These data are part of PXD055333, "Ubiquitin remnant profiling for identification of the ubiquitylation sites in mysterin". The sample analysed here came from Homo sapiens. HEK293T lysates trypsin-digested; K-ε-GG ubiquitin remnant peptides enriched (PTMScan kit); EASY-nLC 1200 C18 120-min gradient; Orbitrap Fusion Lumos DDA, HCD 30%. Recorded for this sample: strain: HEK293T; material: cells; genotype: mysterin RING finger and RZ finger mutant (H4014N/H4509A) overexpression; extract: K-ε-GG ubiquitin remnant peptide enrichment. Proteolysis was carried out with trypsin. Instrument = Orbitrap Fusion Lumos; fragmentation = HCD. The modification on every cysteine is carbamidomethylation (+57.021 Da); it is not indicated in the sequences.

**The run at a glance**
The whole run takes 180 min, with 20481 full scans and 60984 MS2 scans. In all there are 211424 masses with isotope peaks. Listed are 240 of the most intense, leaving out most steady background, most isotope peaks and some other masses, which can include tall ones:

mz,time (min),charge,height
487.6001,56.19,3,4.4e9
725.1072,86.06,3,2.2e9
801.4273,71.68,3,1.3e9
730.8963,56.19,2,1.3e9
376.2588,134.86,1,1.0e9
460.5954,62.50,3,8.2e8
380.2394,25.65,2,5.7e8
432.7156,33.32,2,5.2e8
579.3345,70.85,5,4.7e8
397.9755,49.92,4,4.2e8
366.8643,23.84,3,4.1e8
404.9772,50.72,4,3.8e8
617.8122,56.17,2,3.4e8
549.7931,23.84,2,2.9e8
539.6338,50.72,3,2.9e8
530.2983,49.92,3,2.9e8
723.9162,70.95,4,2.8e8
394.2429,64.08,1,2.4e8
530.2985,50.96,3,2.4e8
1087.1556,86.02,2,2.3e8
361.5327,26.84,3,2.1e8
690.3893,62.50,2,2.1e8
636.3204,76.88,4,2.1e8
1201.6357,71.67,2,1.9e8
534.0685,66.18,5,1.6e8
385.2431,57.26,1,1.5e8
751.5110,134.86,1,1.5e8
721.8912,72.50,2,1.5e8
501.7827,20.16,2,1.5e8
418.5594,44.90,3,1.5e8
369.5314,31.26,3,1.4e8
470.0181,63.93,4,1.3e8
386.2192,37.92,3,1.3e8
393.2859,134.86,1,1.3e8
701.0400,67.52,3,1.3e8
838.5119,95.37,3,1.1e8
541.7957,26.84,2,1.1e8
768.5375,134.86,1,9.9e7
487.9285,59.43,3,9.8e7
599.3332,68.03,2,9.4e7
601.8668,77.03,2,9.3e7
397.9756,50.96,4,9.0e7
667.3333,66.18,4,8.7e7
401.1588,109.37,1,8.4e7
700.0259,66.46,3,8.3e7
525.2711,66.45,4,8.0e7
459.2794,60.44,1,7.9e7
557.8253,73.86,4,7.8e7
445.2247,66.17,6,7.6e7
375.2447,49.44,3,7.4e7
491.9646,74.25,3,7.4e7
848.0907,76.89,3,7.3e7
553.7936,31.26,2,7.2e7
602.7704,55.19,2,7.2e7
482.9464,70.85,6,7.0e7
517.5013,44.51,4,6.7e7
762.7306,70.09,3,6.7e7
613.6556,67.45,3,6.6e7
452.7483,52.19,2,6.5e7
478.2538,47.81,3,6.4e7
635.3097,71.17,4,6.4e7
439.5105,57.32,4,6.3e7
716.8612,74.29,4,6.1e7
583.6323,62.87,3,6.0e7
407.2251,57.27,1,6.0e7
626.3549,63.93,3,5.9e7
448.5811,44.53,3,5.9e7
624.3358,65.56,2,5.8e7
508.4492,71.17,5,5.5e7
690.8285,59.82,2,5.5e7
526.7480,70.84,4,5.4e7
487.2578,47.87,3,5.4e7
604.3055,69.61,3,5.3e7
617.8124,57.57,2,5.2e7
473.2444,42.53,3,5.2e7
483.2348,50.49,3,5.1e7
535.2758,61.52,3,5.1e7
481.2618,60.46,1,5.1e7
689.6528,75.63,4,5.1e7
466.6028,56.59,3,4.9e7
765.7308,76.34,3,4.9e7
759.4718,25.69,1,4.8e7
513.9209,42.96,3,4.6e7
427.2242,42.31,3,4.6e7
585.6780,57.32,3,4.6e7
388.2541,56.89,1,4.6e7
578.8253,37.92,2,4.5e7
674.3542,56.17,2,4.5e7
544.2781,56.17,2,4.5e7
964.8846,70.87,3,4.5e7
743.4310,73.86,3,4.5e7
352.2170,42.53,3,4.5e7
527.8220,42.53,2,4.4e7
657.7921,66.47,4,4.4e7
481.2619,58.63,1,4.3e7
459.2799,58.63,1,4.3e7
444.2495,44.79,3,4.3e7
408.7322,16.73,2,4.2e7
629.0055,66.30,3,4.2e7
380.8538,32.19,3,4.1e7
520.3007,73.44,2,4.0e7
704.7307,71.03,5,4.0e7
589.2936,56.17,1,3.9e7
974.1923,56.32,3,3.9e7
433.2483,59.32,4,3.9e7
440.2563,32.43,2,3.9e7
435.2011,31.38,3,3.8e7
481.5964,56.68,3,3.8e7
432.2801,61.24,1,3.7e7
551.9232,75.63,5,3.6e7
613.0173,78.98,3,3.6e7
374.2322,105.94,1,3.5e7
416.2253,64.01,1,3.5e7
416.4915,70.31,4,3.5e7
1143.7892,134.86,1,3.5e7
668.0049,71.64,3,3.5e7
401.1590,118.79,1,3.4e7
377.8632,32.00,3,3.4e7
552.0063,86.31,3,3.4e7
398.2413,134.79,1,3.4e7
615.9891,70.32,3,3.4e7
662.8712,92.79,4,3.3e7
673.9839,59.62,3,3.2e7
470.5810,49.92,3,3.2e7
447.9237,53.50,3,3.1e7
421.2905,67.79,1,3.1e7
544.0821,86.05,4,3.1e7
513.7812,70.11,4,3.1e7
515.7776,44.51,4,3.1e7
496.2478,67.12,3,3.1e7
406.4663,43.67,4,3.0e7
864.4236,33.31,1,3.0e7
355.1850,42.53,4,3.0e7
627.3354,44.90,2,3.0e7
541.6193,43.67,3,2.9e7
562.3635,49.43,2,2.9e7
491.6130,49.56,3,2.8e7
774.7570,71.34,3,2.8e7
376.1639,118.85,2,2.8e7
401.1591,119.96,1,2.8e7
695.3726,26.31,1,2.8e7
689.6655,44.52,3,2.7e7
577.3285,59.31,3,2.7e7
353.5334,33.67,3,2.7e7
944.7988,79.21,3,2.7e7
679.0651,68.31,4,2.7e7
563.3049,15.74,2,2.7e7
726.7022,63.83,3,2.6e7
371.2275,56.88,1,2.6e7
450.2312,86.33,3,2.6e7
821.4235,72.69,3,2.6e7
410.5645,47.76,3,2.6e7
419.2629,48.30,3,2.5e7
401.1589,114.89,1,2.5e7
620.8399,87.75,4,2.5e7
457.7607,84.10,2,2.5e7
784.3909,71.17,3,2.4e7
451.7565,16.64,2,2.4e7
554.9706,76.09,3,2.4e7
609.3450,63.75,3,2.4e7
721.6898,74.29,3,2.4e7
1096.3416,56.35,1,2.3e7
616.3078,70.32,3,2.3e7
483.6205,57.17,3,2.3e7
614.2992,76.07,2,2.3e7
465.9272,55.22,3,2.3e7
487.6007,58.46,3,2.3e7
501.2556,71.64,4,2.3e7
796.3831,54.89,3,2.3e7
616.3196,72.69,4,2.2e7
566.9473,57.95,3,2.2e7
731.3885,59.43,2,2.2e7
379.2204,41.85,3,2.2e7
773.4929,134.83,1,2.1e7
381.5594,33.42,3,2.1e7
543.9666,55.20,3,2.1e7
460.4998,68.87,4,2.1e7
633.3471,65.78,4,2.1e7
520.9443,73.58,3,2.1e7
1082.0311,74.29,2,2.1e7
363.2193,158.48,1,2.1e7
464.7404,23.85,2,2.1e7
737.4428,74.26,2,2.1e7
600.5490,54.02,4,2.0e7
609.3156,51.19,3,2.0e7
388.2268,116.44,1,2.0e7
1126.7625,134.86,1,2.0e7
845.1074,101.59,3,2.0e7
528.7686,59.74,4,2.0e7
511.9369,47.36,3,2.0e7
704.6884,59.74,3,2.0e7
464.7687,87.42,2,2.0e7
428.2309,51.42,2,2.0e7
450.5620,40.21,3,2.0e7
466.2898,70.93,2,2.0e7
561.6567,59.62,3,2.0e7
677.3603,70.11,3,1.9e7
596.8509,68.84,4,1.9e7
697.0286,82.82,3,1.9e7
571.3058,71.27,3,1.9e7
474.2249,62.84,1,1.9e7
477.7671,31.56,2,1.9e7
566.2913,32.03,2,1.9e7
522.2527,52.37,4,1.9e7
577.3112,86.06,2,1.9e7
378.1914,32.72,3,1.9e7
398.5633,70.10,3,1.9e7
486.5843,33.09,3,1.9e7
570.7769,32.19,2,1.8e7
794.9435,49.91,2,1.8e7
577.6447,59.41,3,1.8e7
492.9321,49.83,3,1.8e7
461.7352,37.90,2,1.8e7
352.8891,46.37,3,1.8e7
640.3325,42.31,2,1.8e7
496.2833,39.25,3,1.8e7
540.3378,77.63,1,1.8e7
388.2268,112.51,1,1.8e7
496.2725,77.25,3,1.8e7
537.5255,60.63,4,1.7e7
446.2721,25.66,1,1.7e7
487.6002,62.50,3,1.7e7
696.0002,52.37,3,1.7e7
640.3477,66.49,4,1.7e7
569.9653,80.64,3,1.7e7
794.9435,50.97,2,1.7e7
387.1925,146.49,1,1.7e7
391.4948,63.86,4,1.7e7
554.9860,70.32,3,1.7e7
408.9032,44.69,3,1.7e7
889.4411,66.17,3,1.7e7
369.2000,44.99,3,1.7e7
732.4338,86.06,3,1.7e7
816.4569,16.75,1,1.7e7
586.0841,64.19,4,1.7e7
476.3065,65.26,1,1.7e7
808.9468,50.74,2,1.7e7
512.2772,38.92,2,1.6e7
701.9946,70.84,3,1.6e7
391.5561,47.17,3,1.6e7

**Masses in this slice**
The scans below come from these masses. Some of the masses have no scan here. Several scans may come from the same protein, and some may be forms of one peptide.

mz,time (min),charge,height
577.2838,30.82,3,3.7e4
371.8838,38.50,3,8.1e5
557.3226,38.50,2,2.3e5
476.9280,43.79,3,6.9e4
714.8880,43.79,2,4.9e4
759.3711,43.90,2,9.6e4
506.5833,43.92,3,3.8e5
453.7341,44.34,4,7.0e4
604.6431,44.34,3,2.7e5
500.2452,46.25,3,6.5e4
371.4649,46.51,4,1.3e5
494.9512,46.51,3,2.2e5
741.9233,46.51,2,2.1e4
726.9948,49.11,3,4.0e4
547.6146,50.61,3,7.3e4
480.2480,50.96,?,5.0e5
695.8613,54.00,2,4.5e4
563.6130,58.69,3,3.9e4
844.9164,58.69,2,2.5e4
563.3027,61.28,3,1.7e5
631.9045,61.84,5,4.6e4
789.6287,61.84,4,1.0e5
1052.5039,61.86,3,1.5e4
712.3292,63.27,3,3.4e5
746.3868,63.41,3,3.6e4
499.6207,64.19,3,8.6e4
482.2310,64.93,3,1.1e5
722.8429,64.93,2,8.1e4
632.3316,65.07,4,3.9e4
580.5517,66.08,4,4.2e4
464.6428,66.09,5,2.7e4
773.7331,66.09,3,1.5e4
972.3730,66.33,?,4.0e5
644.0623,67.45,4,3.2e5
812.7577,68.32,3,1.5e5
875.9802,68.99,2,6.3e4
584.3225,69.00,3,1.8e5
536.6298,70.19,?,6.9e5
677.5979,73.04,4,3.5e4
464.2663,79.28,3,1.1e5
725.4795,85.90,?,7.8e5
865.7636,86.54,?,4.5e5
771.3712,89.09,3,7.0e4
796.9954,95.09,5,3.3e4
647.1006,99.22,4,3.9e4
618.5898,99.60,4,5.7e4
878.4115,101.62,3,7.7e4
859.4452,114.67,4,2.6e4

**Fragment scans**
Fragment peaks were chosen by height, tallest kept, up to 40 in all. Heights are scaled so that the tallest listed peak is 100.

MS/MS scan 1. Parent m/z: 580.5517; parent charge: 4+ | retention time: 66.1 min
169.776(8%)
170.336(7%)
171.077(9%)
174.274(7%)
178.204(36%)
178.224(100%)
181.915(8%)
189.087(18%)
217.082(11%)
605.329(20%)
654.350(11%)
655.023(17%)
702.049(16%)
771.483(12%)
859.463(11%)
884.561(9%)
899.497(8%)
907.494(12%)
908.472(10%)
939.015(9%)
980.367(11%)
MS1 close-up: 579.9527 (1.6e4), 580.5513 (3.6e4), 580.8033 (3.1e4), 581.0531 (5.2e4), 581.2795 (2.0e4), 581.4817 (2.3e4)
Ion assignments: 771.483 y5; 884.561 y6 +L; 907.494 y14^2+; 605.329 y14^3+; 654.350 y15^3+ +F; 217.082 b2 +SE; 189.087 a2
Best hit: SEAAFPDHVDTQHLIK(gg)QLR
Reliability: 90%
Other candidates: none
Source protein: Tetratricopeptide repeat protein 8 (TTC8, Q8TAM2)

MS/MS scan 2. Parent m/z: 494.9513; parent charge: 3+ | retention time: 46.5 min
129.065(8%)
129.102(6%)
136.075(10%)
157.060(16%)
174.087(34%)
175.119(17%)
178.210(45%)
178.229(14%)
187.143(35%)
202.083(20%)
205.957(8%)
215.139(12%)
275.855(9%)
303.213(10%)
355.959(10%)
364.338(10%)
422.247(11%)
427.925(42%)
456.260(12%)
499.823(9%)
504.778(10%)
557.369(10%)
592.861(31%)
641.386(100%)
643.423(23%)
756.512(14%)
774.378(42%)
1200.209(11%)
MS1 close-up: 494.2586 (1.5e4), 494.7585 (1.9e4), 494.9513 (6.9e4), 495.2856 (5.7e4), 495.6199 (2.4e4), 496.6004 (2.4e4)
Ion assignments: 175.119 y1 +R; 303.213 y2 +K; 643.423 y5 +NLL; 756.512 y6 +I; 499.823 y7^2+ +K(gg); 592.861 y9^2+ +GE; 641.386 y10^2+ +P; 427.925 y10^3+; 202.083 b2 +NS; 174.087 a2
Best hit: NSPGEK(gg)INLLKR
Reliability: 99%
Other candidates: none
Source protein: Interferon-inducible double-stranded RNA-dependent protein kinase activator A (PRKRA, O75569)

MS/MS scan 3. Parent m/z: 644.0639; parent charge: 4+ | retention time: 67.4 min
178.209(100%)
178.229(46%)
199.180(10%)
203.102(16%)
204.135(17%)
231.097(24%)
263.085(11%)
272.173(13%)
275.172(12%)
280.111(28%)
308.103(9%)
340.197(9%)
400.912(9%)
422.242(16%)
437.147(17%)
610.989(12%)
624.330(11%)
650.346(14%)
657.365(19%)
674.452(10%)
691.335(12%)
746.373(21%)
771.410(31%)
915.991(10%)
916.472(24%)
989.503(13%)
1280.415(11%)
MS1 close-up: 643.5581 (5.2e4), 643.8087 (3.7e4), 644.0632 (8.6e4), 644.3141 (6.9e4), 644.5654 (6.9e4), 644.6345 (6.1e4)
Ion assignments: 272.173 y2 +PR; 657.365 y6; 746.373 y14^2+; 610.989 y16^3+ +PK(gg); 989.503 y17^2+ +F; 231.097 b2 +TE; 203.102 a2
Best hit: TEYMAFPK(gg)PFESSSSIGAEKPR
Reliability: 80%
Other candidates: TEYMAFPKPFESSSSIGAEK(gg)PR (10%)
The peaks do not settle the modification site.
Source protein: Pericentriolar material 1 protein (PCM1, Q15154)

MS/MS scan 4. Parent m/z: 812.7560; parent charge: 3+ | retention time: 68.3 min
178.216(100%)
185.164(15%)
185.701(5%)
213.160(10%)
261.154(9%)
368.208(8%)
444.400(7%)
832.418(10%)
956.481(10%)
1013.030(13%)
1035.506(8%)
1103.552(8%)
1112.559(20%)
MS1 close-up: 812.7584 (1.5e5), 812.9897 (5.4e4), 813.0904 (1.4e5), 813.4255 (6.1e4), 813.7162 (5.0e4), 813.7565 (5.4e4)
Ion assignments: 261.154 y2 +NK; 832.418 y6; 1112.559 y18^2+; 213.160 b2 +LV; 1103.552 y18-H2O^2+; 185.164 a2
Best hit: LVEALCAEHQINLIK(gg)VDDNK
Reliability: 60%
Other candidates: none
Source protein: Small ribosomal subunit protein eS12 (RPS12, P25398), if the peptide is right

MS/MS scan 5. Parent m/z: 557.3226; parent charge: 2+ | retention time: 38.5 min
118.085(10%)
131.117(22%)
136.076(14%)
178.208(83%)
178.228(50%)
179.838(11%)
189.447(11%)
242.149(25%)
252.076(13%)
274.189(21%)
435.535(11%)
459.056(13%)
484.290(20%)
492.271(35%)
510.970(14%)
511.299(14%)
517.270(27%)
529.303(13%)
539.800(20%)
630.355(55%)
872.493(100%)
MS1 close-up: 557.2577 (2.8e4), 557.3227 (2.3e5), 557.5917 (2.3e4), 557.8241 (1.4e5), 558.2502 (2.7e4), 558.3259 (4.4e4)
Ion assignments: 274.189 y2 +VR; 517.270 y4 +NE; 630.355 y5 +L; 872.493 y6 +K(gg); 242.149 b2 +LQ; 484.290 b3 +K(gg); 492.271 y7-NH3^2+
Best hit: LQK(gg)LNEVR
Reliability: 99%
Other candidates: none
Source protein: Pericentriolar material 1 protein (PCM1, Q15154)

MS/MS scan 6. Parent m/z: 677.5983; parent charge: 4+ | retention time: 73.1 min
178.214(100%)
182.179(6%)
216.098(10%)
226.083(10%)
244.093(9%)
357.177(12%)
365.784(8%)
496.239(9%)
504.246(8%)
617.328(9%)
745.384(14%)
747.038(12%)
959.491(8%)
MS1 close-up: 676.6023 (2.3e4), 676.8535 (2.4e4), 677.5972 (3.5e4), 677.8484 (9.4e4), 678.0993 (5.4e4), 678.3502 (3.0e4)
Ion assignments: 504.246 y4; 617.328 y5 +L; 745.384 y6 +Q; 244.093 b2 +NE; 357.177 b3 +L; 226.083 b2-H2O; 216.098 a2
Best hit: NELLPSHPLELSEK(gg)NFQLNQDK
Reliability: 60%
Other candidates: none
Source protein: Proteasome maturation protein (POMP, Q9Y244), if the peptide is right

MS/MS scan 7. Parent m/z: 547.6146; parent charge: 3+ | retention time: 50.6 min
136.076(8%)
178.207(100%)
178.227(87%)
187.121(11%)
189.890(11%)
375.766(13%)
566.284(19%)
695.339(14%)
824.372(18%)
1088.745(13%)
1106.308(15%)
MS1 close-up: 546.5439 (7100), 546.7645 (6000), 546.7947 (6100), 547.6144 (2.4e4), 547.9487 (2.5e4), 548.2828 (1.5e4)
Ion assignments: 566.284 y4; 695.339 y5 +E; 824.372 y6 +E; 136.076 Y immonium
Best hit: VGK(gg)FLSAEEYQQK
Reliability: 90%
Other candidates: none
Source protein: N-terminal kinase-like protein (SCYL1, Q96KG9)

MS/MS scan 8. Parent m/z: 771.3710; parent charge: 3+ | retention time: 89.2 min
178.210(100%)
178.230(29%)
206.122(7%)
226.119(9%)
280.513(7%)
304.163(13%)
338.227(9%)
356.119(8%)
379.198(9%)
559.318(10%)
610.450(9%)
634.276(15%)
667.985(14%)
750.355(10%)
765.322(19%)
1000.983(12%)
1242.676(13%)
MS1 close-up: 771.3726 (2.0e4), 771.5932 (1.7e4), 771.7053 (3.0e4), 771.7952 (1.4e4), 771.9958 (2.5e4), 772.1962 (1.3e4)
Ion assignments: 304.163 y2 +ER; 634.276 y6; 765.322 y7 +M; 1000.983 y16^2+
Best hit: (pyro)-QISPQEFIHELK(gg)MGSADER
Reliability: 90%
Other candidates: none
Source protein: Protein diaphanous homolog 3 (DIAPH3, Q9NSV4)

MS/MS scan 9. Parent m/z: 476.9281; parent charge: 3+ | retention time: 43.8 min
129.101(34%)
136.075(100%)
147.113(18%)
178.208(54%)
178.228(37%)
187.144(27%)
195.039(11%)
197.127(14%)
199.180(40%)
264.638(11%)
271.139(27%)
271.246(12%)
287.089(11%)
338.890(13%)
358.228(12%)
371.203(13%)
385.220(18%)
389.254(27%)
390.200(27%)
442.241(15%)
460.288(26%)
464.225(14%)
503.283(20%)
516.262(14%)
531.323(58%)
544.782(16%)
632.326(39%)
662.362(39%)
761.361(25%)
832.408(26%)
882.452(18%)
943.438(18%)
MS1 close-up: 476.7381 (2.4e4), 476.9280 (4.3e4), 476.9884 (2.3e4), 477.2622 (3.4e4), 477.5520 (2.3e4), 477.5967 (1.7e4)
Ion assignments: 147.113 y1 +K; 390.200 y3 +NE; 503.283 y4 +L; 632.326 y5 +E; 761.361 y6 +E; 832.408 y7 +A; 129.101 y1-H2O; 943.438 y8-NH3; 199.180 a2; 442.241 internal K(gg)QA
Best hit: ILK(gg)QAEELNEK
Reliability: 99%
Other candidates: none
Source protein: ATP-dependent DNA helicase Q1 (RECQL, P46063)

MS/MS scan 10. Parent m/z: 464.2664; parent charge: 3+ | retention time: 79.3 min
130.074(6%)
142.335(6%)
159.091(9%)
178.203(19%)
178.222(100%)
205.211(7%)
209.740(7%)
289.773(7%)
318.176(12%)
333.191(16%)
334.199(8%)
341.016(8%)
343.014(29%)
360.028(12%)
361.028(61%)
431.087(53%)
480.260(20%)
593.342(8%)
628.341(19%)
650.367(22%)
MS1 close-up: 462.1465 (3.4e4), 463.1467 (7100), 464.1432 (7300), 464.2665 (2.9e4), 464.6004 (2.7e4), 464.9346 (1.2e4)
Ion assignments: 333.191 y2 +WK; 480.260 y3 +F; 593.342 y4 +I; 650.367 y5 +G; 628.341 b5; 159.091 W immonium
Best hit: NK(gg)TGLLGIFWK
Reliability: 99%
Other candidates: none
Source protein: Protein kish-A (TMEM167A, Q8TBQ9)

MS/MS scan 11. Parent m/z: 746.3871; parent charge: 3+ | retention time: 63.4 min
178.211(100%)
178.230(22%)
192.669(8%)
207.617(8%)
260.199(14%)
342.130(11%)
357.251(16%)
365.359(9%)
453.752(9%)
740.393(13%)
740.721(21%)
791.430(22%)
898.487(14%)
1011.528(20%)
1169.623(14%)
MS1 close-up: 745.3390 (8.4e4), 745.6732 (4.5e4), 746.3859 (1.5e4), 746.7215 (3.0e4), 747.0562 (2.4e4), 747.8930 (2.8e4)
Ion assignments: 260.199 y2 +LK; 357.251 y3 +P; 791.430 y12^2+; 898.487 y14^2+ +DV; 1011.528 y16^2+ +PE; 740.393 p-H2O^3+; 740.721 p-NH3^3+; 342.130 internal PED
Best hit: QSPEDVYFSKSEQLK(gg)PLK
Reliability: 45%
Other candidates: QSPEDVYFSK(gg)SEQLKPLK (45%)
The peaks do not settle the modification site.
Source protein: Ephrin type-A receptor 2 (EPHA2, P29317)

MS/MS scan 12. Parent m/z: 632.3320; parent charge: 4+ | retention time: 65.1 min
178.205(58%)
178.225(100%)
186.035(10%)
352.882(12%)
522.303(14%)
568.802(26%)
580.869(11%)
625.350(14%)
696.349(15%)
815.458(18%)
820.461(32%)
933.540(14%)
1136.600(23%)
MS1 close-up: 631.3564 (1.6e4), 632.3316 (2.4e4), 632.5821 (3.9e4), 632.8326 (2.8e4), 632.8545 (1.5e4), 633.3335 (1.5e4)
Ion assignments: 815.458 y7; 1136.600 y10 +PSH; 568.802 y10^2+; 625.350 y11^2+ +L
Best hit: K(gg)GFSCVKNELLPSHPLELSEK
Reliability: 40%
Other candidates: KGFSCVK(gg)NELLPSHPLELSEK (20%)
The peaks do not settle the modification site.
Source protein: Proteasome maturation protein (POMP, Q9Y244), if the peptide is right

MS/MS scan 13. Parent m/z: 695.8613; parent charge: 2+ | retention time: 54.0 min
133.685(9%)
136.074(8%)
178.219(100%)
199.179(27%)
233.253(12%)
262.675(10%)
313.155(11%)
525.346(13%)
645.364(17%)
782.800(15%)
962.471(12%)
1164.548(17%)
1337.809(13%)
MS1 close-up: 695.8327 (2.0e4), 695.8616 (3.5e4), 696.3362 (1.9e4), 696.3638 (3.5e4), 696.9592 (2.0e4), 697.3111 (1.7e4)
Ion assignments: 645.364 y6; 962.471 y8 +WM; 1164.548 y10 +DS; 199.179 a2
Best hit: LIDSWMGK(gg)GAAK
Reliability: 80%
Other candidates: LIDSWMGKGAAK(gg) (10%)
The peaks do not settle the modification site.
Source protein: ATP-dependent DNA helicase Q1 (RECQL, P46063)

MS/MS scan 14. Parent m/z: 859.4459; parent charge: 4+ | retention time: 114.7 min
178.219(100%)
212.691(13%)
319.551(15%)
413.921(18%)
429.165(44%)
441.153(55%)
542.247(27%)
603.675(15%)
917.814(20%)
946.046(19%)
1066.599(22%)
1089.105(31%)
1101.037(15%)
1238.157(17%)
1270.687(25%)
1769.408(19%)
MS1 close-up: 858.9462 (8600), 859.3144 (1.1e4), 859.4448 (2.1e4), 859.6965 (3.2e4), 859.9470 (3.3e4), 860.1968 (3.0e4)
Ion assignments: 1066.599 y10; 946.046 y16^2+; 1089.105 y19^2+ +NTA; 917.814 y25^3+; 429.165 b4; 542.247 b5 +I
Best hit: (ac)-AEEGIAAGGVM(ox)DVNTALQEVLK(gg)TALIHDGLAR
Reliability: 60%
Other candidates: none
Source protein: Small ribosomal subunit protein eS12 (RPS12, P25398), if the peptide is right

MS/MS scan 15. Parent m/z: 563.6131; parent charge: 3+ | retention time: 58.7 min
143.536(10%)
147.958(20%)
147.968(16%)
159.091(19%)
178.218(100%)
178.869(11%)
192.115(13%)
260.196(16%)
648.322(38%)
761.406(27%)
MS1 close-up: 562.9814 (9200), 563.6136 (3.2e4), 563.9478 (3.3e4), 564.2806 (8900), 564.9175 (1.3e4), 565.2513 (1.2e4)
Ion assignments: 260.196 y2 +LK; 648.322 y6; 761.406 y7 +L; 159.091 W immonium
Best hit: EK(gg)NQWQLSADDLK
Reliability: 90%
Other candidates: none
Source protein: 2',3'-cyclic-nucleotide 3'-phosphodiesterase (CNP, P09543)

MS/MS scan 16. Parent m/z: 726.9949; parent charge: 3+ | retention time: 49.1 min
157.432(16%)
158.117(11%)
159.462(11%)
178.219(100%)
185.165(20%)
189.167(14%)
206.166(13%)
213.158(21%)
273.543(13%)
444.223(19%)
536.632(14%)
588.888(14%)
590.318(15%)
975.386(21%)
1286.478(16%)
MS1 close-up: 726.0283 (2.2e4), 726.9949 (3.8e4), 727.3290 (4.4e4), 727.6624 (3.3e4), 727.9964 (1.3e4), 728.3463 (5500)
Ion assignments: 444.223 y4; 213.158 b2 +VL; 975.386 y16-NH3^2+; 185.165 a2
Best hit: VLEACSIACNK(gg)NTCPGDR
Reliability: 60%
Other candidates: none
Source protein: Serine hydroxymethyltransferase, cytosolic (SHMT1, P34896), if the peptide is right

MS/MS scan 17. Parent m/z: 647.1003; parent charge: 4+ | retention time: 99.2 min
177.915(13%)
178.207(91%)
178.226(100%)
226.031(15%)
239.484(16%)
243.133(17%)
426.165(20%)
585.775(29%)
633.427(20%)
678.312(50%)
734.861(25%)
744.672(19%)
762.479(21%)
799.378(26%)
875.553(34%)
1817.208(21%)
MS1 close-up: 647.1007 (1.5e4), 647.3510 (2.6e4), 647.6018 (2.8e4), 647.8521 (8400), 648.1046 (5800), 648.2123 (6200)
Ion assignments: 633.427 y5; 762.479 y6 +E; 875.553 y7 +L; 585.775 b9^2+; 678.312 b11^2+ +GQ; 734.861 b12^2+ +L; 799.378 b13^2+ +E
Best hit: K(gg)PLHYAADCGQLEILEFLLLK
Reliability: 90%
Other candidates: none
Source protein: Myotrophin (MTPN, P58546)

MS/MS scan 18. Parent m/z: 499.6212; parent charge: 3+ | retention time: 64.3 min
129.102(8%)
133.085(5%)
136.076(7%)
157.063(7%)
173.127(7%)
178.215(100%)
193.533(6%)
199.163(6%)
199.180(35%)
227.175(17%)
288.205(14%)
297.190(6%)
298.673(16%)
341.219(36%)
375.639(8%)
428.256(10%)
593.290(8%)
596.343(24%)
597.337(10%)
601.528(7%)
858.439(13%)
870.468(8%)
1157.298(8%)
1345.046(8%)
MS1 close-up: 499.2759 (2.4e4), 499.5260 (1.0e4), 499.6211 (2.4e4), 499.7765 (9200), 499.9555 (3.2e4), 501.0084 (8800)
Ion assignments: 341.219 y3 +PPK; 428.256 y4 +S; 596.343 y6 +PA; 298.673 y6^2+; 858.439 y8 +DF; 227.175 b2 +LL; 129.102 y1-H2O; 199.180 a2
Best hit: LLLGK(gg)DFPASPPK
Reliability: 90%
Other candidates: none
Source protein: Ubiquitin-conjugating enzyme E2 S (UBE2S, Q16763)

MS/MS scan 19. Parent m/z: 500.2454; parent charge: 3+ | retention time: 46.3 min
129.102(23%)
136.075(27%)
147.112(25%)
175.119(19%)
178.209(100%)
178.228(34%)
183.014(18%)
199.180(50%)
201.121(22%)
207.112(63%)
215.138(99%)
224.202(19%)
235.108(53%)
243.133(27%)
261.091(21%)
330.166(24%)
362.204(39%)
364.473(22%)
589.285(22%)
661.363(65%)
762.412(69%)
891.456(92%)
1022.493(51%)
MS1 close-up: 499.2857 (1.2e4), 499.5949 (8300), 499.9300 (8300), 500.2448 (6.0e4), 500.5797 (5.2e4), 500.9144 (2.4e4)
Ion assignments: 147.112 y1 +K; 362.204 y4 +GAS; 661.363 y6 +GK(gg); 762.412 y7 +T; 891.456 y8 +E; 1022.493 y9 +M; 243.133 b2 +LE; 330.166 b3 +S; 129.102 y1-H2O; 215.138 a2; 207.112 internal SF-CO; 235.108 internal SF; 261.091 internal ME
Best hit: LESFMETGK(gg)GASK
Reliability: 99%
Other candidates: none
Source protein: Interferon-inducible double-stranded RNA-dependent protein kinase activator A (PRKRA, O75569)

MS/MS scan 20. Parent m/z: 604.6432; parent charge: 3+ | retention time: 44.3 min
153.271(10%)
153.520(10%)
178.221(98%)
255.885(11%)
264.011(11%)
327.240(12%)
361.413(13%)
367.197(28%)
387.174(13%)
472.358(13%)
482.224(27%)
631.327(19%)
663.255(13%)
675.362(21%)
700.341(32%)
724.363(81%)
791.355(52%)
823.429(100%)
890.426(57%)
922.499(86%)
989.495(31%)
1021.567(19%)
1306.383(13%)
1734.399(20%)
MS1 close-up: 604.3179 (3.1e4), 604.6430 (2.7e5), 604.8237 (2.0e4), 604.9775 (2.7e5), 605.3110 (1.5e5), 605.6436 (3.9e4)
Ion assignments: 367.197 y3 +YGK; 482.224 y4 +D; 724.363 y5 +K(gg); 823.429 y6 +V; 922.499 y7 +V; 1021.567 y8 +V; 327.240 b3 +KVV; 631.327 b6 +GCS; 791.355 b7 +C; 890.426 b8 +V; 989.495 b9 +V; 387.174 b7-H2O^2+
Best hit: KVVGCSCVVVK(gg)DYGK
Reliability: 99%
Other candidates: none
Source protein: Small ribosomal subunit protein eS12 (RPS12, P25398)

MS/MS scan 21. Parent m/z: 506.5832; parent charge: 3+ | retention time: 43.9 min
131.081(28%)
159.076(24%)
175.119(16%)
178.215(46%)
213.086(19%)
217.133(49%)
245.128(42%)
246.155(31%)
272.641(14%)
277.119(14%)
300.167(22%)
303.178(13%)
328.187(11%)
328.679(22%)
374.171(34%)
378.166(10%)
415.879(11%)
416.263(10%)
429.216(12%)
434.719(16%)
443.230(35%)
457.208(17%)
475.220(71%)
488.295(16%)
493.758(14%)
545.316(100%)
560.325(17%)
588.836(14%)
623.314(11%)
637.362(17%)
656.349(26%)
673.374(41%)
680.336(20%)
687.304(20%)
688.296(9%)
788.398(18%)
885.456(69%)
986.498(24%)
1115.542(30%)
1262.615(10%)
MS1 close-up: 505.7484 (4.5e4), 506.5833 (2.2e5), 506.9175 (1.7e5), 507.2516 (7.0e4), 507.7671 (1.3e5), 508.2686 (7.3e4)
Ion assignments: 175.119 y1 +R; 246.155 y2 +A; 488.295 y3 +K(gg); 545.316 y4 +G; 673.374 y5 +Q; 788.398 y6 +D; 885.456 y7 +P; 443.230 y7^2+; 986.498 y8 +T; 493.758 y8^2+; 1115.542 y9 +E; 1262.615 y10 +F; 680.336 y11^2+ +P; 159.076 b2 +GT; 656.349 y5-NH3; 328.679 y5-NH3^2+; 434.719 y7-NH3^2+; 131.081 a2; 213.086 internal PD; 217.133 internal PF-CO; 245.128 internal PF; 277.119 internal FE; 300.167 internal GK(gg); 374.171 internal PFE; 378.166 internal FET; 475.220 internal TPFE
Best hit: GTPFETPDQGK(gg)AR
Reliability: 99%
Other candidates: none
Source protein: ORM1-like protein 1 (ORMDL1, Q9P0S3) (or a close relative)

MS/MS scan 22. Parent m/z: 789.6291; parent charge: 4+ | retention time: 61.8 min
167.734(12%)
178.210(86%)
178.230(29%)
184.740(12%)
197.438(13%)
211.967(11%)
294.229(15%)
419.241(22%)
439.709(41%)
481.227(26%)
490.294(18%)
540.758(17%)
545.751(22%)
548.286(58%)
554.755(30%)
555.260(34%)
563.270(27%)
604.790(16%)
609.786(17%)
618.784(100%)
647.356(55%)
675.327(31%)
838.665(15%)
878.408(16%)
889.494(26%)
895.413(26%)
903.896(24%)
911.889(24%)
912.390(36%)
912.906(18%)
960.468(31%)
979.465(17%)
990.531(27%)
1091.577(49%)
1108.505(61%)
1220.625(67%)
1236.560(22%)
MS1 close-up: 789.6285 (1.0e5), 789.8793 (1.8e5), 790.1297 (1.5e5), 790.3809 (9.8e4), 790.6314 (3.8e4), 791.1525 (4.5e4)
Ion assignments: 419.241 y3 +MLR; 548.286 y4 +E; 647.356 y5 +V; 889.494 y6 +K(gg); 990.531 y7 +T; 1091.577 y8 +T; 1220.625 y9 +E; 960.468 y15^2+; 490.294 b4; 878.408 b8; 439.709 b8^2+; 979.465 b9 +T; 1108.505 b10 +E; 554.755 b10^2+; 1236.560 b11 +Q; 618.784 b11^2+; 675.327 b12^2+ +L; 911.889 b16^2+; 895.413 y14-NH3^2+; 481.227 b9-H2O^2+; 545.751 b10-H2O^2+; 609.786 b11-H2O^2+; 555.260 b10^2+ 13C; 912.390 b16^2+ 13C
Best hit: RPVHGESDTEQLQDDDIETTK(gg)VEMLR
Reliability: 99%
Other candidates: none
Source protein: Nuclear pore complex protein Nup85 (NUP85, Q9BW27)

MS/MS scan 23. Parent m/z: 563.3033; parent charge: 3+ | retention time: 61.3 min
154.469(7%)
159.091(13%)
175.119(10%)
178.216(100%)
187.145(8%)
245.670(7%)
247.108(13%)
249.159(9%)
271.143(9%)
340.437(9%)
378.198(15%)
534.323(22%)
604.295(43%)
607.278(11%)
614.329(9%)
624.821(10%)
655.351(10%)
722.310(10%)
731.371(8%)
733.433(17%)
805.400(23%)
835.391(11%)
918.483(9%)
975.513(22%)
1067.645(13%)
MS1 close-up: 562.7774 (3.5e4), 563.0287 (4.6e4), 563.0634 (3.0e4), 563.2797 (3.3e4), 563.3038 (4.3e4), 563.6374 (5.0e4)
Ion assignments: 175.119 y1 +R; 805.400 y5; 918.483 y6 +L; 975.513 y7 +G; 614.329 b5; 159.091 W immonium
Best hit: KLGEWVGLCK(gg)IDR
Reliability: 90%
Other candidates: none
Source protein: Small ribosomal subunit protein eS12 (RPS12, P25398)

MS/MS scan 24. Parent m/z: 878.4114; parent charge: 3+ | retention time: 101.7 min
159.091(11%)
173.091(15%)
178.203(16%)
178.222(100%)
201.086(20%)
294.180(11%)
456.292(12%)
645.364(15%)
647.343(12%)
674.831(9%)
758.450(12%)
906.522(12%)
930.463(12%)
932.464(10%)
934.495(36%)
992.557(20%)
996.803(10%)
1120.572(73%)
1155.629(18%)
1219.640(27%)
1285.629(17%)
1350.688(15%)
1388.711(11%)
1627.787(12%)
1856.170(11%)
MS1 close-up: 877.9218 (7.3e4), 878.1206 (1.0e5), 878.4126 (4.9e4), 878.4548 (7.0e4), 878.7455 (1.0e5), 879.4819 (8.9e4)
Ion assignments: 647.343 y4; 934.495 y7 +STV; 1120.572 y8 +W; 1219.640 y9 +V; 1350.688 y10 +M; 1627.787 y12 +YN; 201.086 b2 +AE; 173.091 a2; 159.091 W immonium
Best hit: AELDEAYDVYNMVWSTVK(gg)ETR
Reliability: 90%
Other candidates: none
Source protein: Protein diaphanous homolog 3 (DIAPH3, Q9NSV4)

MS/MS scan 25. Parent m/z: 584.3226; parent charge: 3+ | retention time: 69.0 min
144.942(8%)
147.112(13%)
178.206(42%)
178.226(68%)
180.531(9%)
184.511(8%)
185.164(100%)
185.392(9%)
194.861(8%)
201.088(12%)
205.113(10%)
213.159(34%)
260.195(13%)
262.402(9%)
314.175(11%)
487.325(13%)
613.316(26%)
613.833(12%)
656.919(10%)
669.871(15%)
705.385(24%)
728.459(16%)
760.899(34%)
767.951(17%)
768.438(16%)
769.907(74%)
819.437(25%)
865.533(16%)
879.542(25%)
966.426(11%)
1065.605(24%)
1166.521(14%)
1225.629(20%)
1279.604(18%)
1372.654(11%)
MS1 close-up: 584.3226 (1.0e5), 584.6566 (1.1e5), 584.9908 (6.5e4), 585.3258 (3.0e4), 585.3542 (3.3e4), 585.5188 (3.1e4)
Ion assignments: 147.112 y1 +K; 260.195 y2 +I; 487.325 y4 +NL; 728.459 y6 +QI; 865.533 y7 +H; 1065.605 y9 +AE; 1225.629 y10 +C; 613.316 y10^2+; 669.871 y11^2+ +L; 705.385 y12^2+ +A; 769.907 y13^2+ +E; 819.437 y14^2+ +V; 213.159 b2 +LV; 760.899 y13-H2O^2+; 185.164 a2; 201.088 internal EA
Best hit: LVEALCAEHQINLIK
Reliability: 99%
Other candidates: none
Source protein: Small ribosomal subunit protein eS12 (RPS12, P25398)

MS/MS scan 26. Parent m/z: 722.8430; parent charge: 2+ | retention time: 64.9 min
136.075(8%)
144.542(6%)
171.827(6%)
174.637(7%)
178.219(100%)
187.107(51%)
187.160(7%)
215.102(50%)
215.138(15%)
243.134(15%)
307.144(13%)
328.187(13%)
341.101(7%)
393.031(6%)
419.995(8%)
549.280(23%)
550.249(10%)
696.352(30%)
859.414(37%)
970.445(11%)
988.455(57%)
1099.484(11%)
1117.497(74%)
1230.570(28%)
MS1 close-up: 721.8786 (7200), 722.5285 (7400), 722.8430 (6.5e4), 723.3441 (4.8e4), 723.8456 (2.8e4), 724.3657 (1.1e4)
Ion assignments: 307.144 y2 +CK; 549.280 y3 +K(gg); 696.352 y4 +F; 859.414 y5 +Y; 988.455 y6 +E; 1117.497 y7 +E; 1230.570 y8 +I; 215.102 b2 +DV; 328.187 b3 +I; 970.445 y6-H2O; 1099.484 y7-H2O; 550.249 y7-H2O^2+; 187.107 a2; 215.138 internal IE-CO; 243.134 internal IE; 136.075 Y immonium
Best hit: DVIEEYFK(gg)CK
Reliability: 99%
Other candidates: none
Source protein: Small ribosomal subunit protein eS12 (RPS12, P25398)

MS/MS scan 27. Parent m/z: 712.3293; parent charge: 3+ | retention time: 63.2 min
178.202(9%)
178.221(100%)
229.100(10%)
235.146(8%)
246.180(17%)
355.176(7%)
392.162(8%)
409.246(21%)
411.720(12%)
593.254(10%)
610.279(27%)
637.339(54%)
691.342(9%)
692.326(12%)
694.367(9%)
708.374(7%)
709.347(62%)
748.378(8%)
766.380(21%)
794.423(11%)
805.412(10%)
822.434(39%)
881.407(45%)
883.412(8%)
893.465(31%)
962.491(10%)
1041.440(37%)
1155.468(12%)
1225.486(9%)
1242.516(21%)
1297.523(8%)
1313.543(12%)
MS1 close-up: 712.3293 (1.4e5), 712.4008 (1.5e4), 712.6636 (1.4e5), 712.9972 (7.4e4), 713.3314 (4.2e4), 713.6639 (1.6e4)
Ion assignments: 246.180 y2 +VK; 409.246 y3 +Y; 637.339 y5 +PM; 766.380 y6 +E; 881.407 y7 +D; 1041.440 y8 +C; 1155.468 y9 +N; 1242.516 y10 +S; 1313.543 y11 +A; 610.279 b5; 709.347 b6 +V; 355.176 b6^2+; 822.434 b7 +L; 411.720 b7^2+; 893.465 b8 +A; 748.378 y6-H2O; 1225.486 y10-NH3; 593.254 b5-NH3; 691.342 b6-H2O; 692.326 b6-NH3; 805.412 b7-NH3; 962.491 b9-H2O; 229.100 internal PM; 392.162 internal PMY
Best hit: QAHLCVLASNCDEPMYVK
Reliability: 99%
Other candidates: none
Source protein: Small ribosomal subunit protein eS12 (RPS12, P25398)

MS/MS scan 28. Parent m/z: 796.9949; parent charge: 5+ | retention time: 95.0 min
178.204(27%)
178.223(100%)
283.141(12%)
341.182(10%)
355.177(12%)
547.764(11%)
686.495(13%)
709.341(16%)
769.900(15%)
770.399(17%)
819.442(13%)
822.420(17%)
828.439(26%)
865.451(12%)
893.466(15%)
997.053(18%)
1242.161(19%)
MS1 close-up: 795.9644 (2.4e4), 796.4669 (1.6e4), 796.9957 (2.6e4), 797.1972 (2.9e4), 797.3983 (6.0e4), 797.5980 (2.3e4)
Against scan 27, this peptide measures about 1845.97 Da heavier. Shared peaks include scan 27's b6, b6^2+, b7 and b8.
Ion assignments: 769.900 y13^2+; 819.442 y14^2+ +V; 997.053 y16^2+ +K(gg)L; 1242.161 y20^2+; 828.439 y20^3+; 709.341 b6; 355.177 b6^2+; 822.420 b7 +L; 893.466 b8 +A; 547.764 b10^2+ +SN; 770.399 y13^2+ 13C
Best hit: QAHLCVLASNCDEPMYVK(gg)LVEALCAEHQINLIK
Reliability: 90%
Other candidates: none
Source protein: Small ribosomal subunit protein eS12 (RPS12, P25398)

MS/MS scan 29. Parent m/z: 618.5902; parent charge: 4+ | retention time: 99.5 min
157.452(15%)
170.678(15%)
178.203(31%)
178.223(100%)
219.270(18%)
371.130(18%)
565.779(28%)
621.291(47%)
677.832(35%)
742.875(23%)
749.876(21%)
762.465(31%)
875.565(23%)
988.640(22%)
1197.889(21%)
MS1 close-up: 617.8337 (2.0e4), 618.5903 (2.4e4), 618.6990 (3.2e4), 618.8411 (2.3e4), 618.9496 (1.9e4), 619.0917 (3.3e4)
Compared with scan 17, this peptide measures about 114.04 Da lighter. Recurring here: scan 17's y6 and y7. Shifted by that mass, divided by the ion's charge: scan 17's b11^2+ to 621.291, b12^2+ to 677.832.
Ion assignments: 762.465 y6; 875.565 y7 +L; 988.640 y8 +I; 621.291 b11^2+; 677.832 b12^2+ +L
Best hit: KPLHYAADCGQLEILEFLLLK
Reliability: 90%
Other candidates: none
Source protein: Myotrophin (MTPN, P58546)

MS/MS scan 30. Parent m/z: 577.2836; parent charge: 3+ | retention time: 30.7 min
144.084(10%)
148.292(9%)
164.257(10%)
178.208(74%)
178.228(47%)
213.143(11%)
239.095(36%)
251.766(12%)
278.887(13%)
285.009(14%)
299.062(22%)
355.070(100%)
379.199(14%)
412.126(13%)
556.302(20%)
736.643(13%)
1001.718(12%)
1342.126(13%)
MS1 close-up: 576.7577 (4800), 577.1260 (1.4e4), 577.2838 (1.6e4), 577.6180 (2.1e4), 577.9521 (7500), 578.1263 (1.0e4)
Ion assignments: 379.199 y6^2+; 556.302 y9^2+ +PEK
Best hit: (pyro)-QQNQHPEKPGGK(gg)ER
Reliability: 55%
Other candidates: none
Source protein: Pericentriolar material 1 protein (PCM1, Q15154), if the peptide is right

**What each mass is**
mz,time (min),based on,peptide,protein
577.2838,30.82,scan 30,(pyro)-QQNQHPEKPGGK(gg)ER (uncertain),"PCM1, if the peptide is right"
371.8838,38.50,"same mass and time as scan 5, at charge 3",LQK(gg)LNEVR,PCM1
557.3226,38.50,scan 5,LQK(gg)LNEVR,PCM1
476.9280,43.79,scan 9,ILK(gg)QAEELNEK,RECQL
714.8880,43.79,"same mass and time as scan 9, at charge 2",ILK(gg)QAEELNEK,RECQL
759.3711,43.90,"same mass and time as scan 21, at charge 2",GTPFETPDQGK(gg)AR,ORMDL1 (or a close relative)
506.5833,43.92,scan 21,GTPFETPDQGK(gg)AR,ORMDL1 (or a close relative)
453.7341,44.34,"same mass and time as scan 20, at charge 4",KVVGCSCVVVK(gg)DYGK,RPS12
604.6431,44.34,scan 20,KVVGCSCVVVK(gg)DYGK,RPS12
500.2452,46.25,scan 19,LESFMETGK(gg)GASK,PRKRA
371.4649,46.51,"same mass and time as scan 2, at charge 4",NSPGEK(gg)INLLKR,PRKRA
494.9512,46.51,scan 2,NSPGEK(gg)INLLKR,PRKRA
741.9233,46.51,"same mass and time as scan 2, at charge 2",NSPGEK(gg)INLLKR,PRKRA
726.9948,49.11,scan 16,VLEACSIACNK(gg)NTCPGDR (uncertain),"SHMT1, if the peptide is right"
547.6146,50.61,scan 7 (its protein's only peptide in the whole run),VGK(gg)FLSAEEYQQK,SCYL1 (rests on one peptide)
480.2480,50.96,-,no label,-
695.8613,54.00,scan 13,LIDSWMGK(gg)GAAK (site uncertain),RECQL
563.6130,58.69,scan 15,EK(gg)NQWQLSADDLK,CNP
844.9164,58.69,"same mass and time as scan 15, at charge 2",EK(gg)NQWQLSADDLK,CNP
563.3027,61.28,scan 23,KLGEWVGLCK(gg)IDR,RPS12
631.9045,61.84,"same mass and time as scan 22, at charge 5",RPVHGESDTEQLQDDDIETTK(gg)VEMLR,NUP85
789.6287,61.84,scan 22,RPVHGESDTEQLQDDDIETTK(gg)VEMLR,NUP85
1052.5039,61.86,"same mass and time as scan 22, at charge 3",RPVHGESDTEQLQDDDIETTK(gg)VEMLR,NUP85
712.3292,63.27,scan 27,QAHLCVLASNCDEPMYVK,RPS12
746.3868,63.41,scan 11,QSPEDVYFSKSEQLK(gg)PLK (site uncertain),EPHA2
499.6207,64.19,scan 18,LLLGK(gg)DFPASPPK,UBE2S
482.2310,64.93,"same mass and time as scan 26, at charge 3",DVIEEYFK(gg)CK,RPS12
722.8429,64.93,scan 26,DVIEEYFK(gg)CK,RPS12
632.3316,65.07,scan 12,K(gg)GFSCVKNELLPSHPLELSEK (only a guess),"POMP, if the peptide is right"
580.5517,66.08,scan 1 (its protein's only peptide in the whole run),SEAAFPDHVDTQHLIK(gg)QLR,TTC8 (rests on one peptide)
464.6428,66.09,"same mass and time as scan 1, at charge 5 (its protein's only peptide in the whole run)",SEAAFPDHVDTQHLIK(gg)QLR,TTC8 (rests on one peptide)
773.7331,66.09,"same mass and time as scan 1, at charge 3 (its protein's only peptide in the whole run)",SEAAFPDHVDTQHLIK(gg)QLR,TTC8 (rests on one peptide)
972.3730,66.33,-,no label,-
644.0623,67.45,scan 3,TEYMAFPK(gg)PFESSSSIGAEKPR (site uncertain),PCM1
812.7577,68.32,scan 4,LVEALCAEHQINLIK(gg)VDDNK (uncertain),"RPS12, if the peptide is right"
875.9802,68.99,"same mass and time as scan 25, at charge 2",LVEALCAEHQINLIK,RPS12
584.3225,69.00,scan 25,LVEALCAEHQINLIK,RPS12
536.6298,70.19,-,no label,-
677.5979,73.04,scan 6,NELLPSHPLELSEK(gg)NFQLNQDK (uncertain),"POMP, if the peptide is right"
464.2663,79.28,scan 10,NK(gg)TGLLGIFWK,TMEM167A
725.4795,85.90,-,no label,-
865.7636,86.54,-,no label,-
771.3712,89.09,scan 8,(pyro)-QISPQEFIHELK(gg)MGSADER,DIAPH3
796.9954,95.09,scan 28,QAHLCVLASNCDEPMYVK(gg)LVEALCAEHQINLIK,RPS12
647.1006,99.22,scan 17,K(gg)PLHYAADCGQLEILEFLLLK,MTPN
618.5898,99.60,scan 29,KPLHYAADCGQLEILEFLLLK,MTPN
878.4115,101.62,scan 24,AELDEAYDVYNMVWSTVK(gg)ETR,DIAPH3
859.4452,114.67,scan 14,(ac)-AEEGIAAGGVM(ox)DVNTALQEVLK(gg)TALIHDGLAR (uncertain),"RPS12, if the peptide is right"

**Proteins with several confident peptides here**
- Scans 2 and 19: 2 peptides of Interferon-inducible double-stranded RNA-dependent protein kinase activator A (PRKRA, O75569). These scans cover residues 165-177 and 220-231 of its 313 residues.
- Scans 3 and 5: 2 peptides of Pericentriolar material 1 protein (PCM1, Q15154). These scans cover residues 490-497 and 1174-1195 of its 2024 residues. Scan 30 may belong here too.
- Scans 8 and 24: 2 peptides of Protein diaphanous homolog 3 (DIAPH3, Q9NSV4). These scans cover residues 173-191 and 412-432 of its 1193 residues.
- Scans 9 and 13: 2 peptides of ATP-dependent DNA helicase Q1 (RECQL, P46063). These scans cover residues 499-509 and 515-526 of its 649 residues.
- Scans 20, 23, 25, 26, 27 and 28: 6 peptides of Small ribosomal subunit protein eS12 (RPS12, P25398). These scans cover residues 46-78, 84-96, 102-116 and 122-131 of its 132 residues. Scans 4 and 14 may belong here too.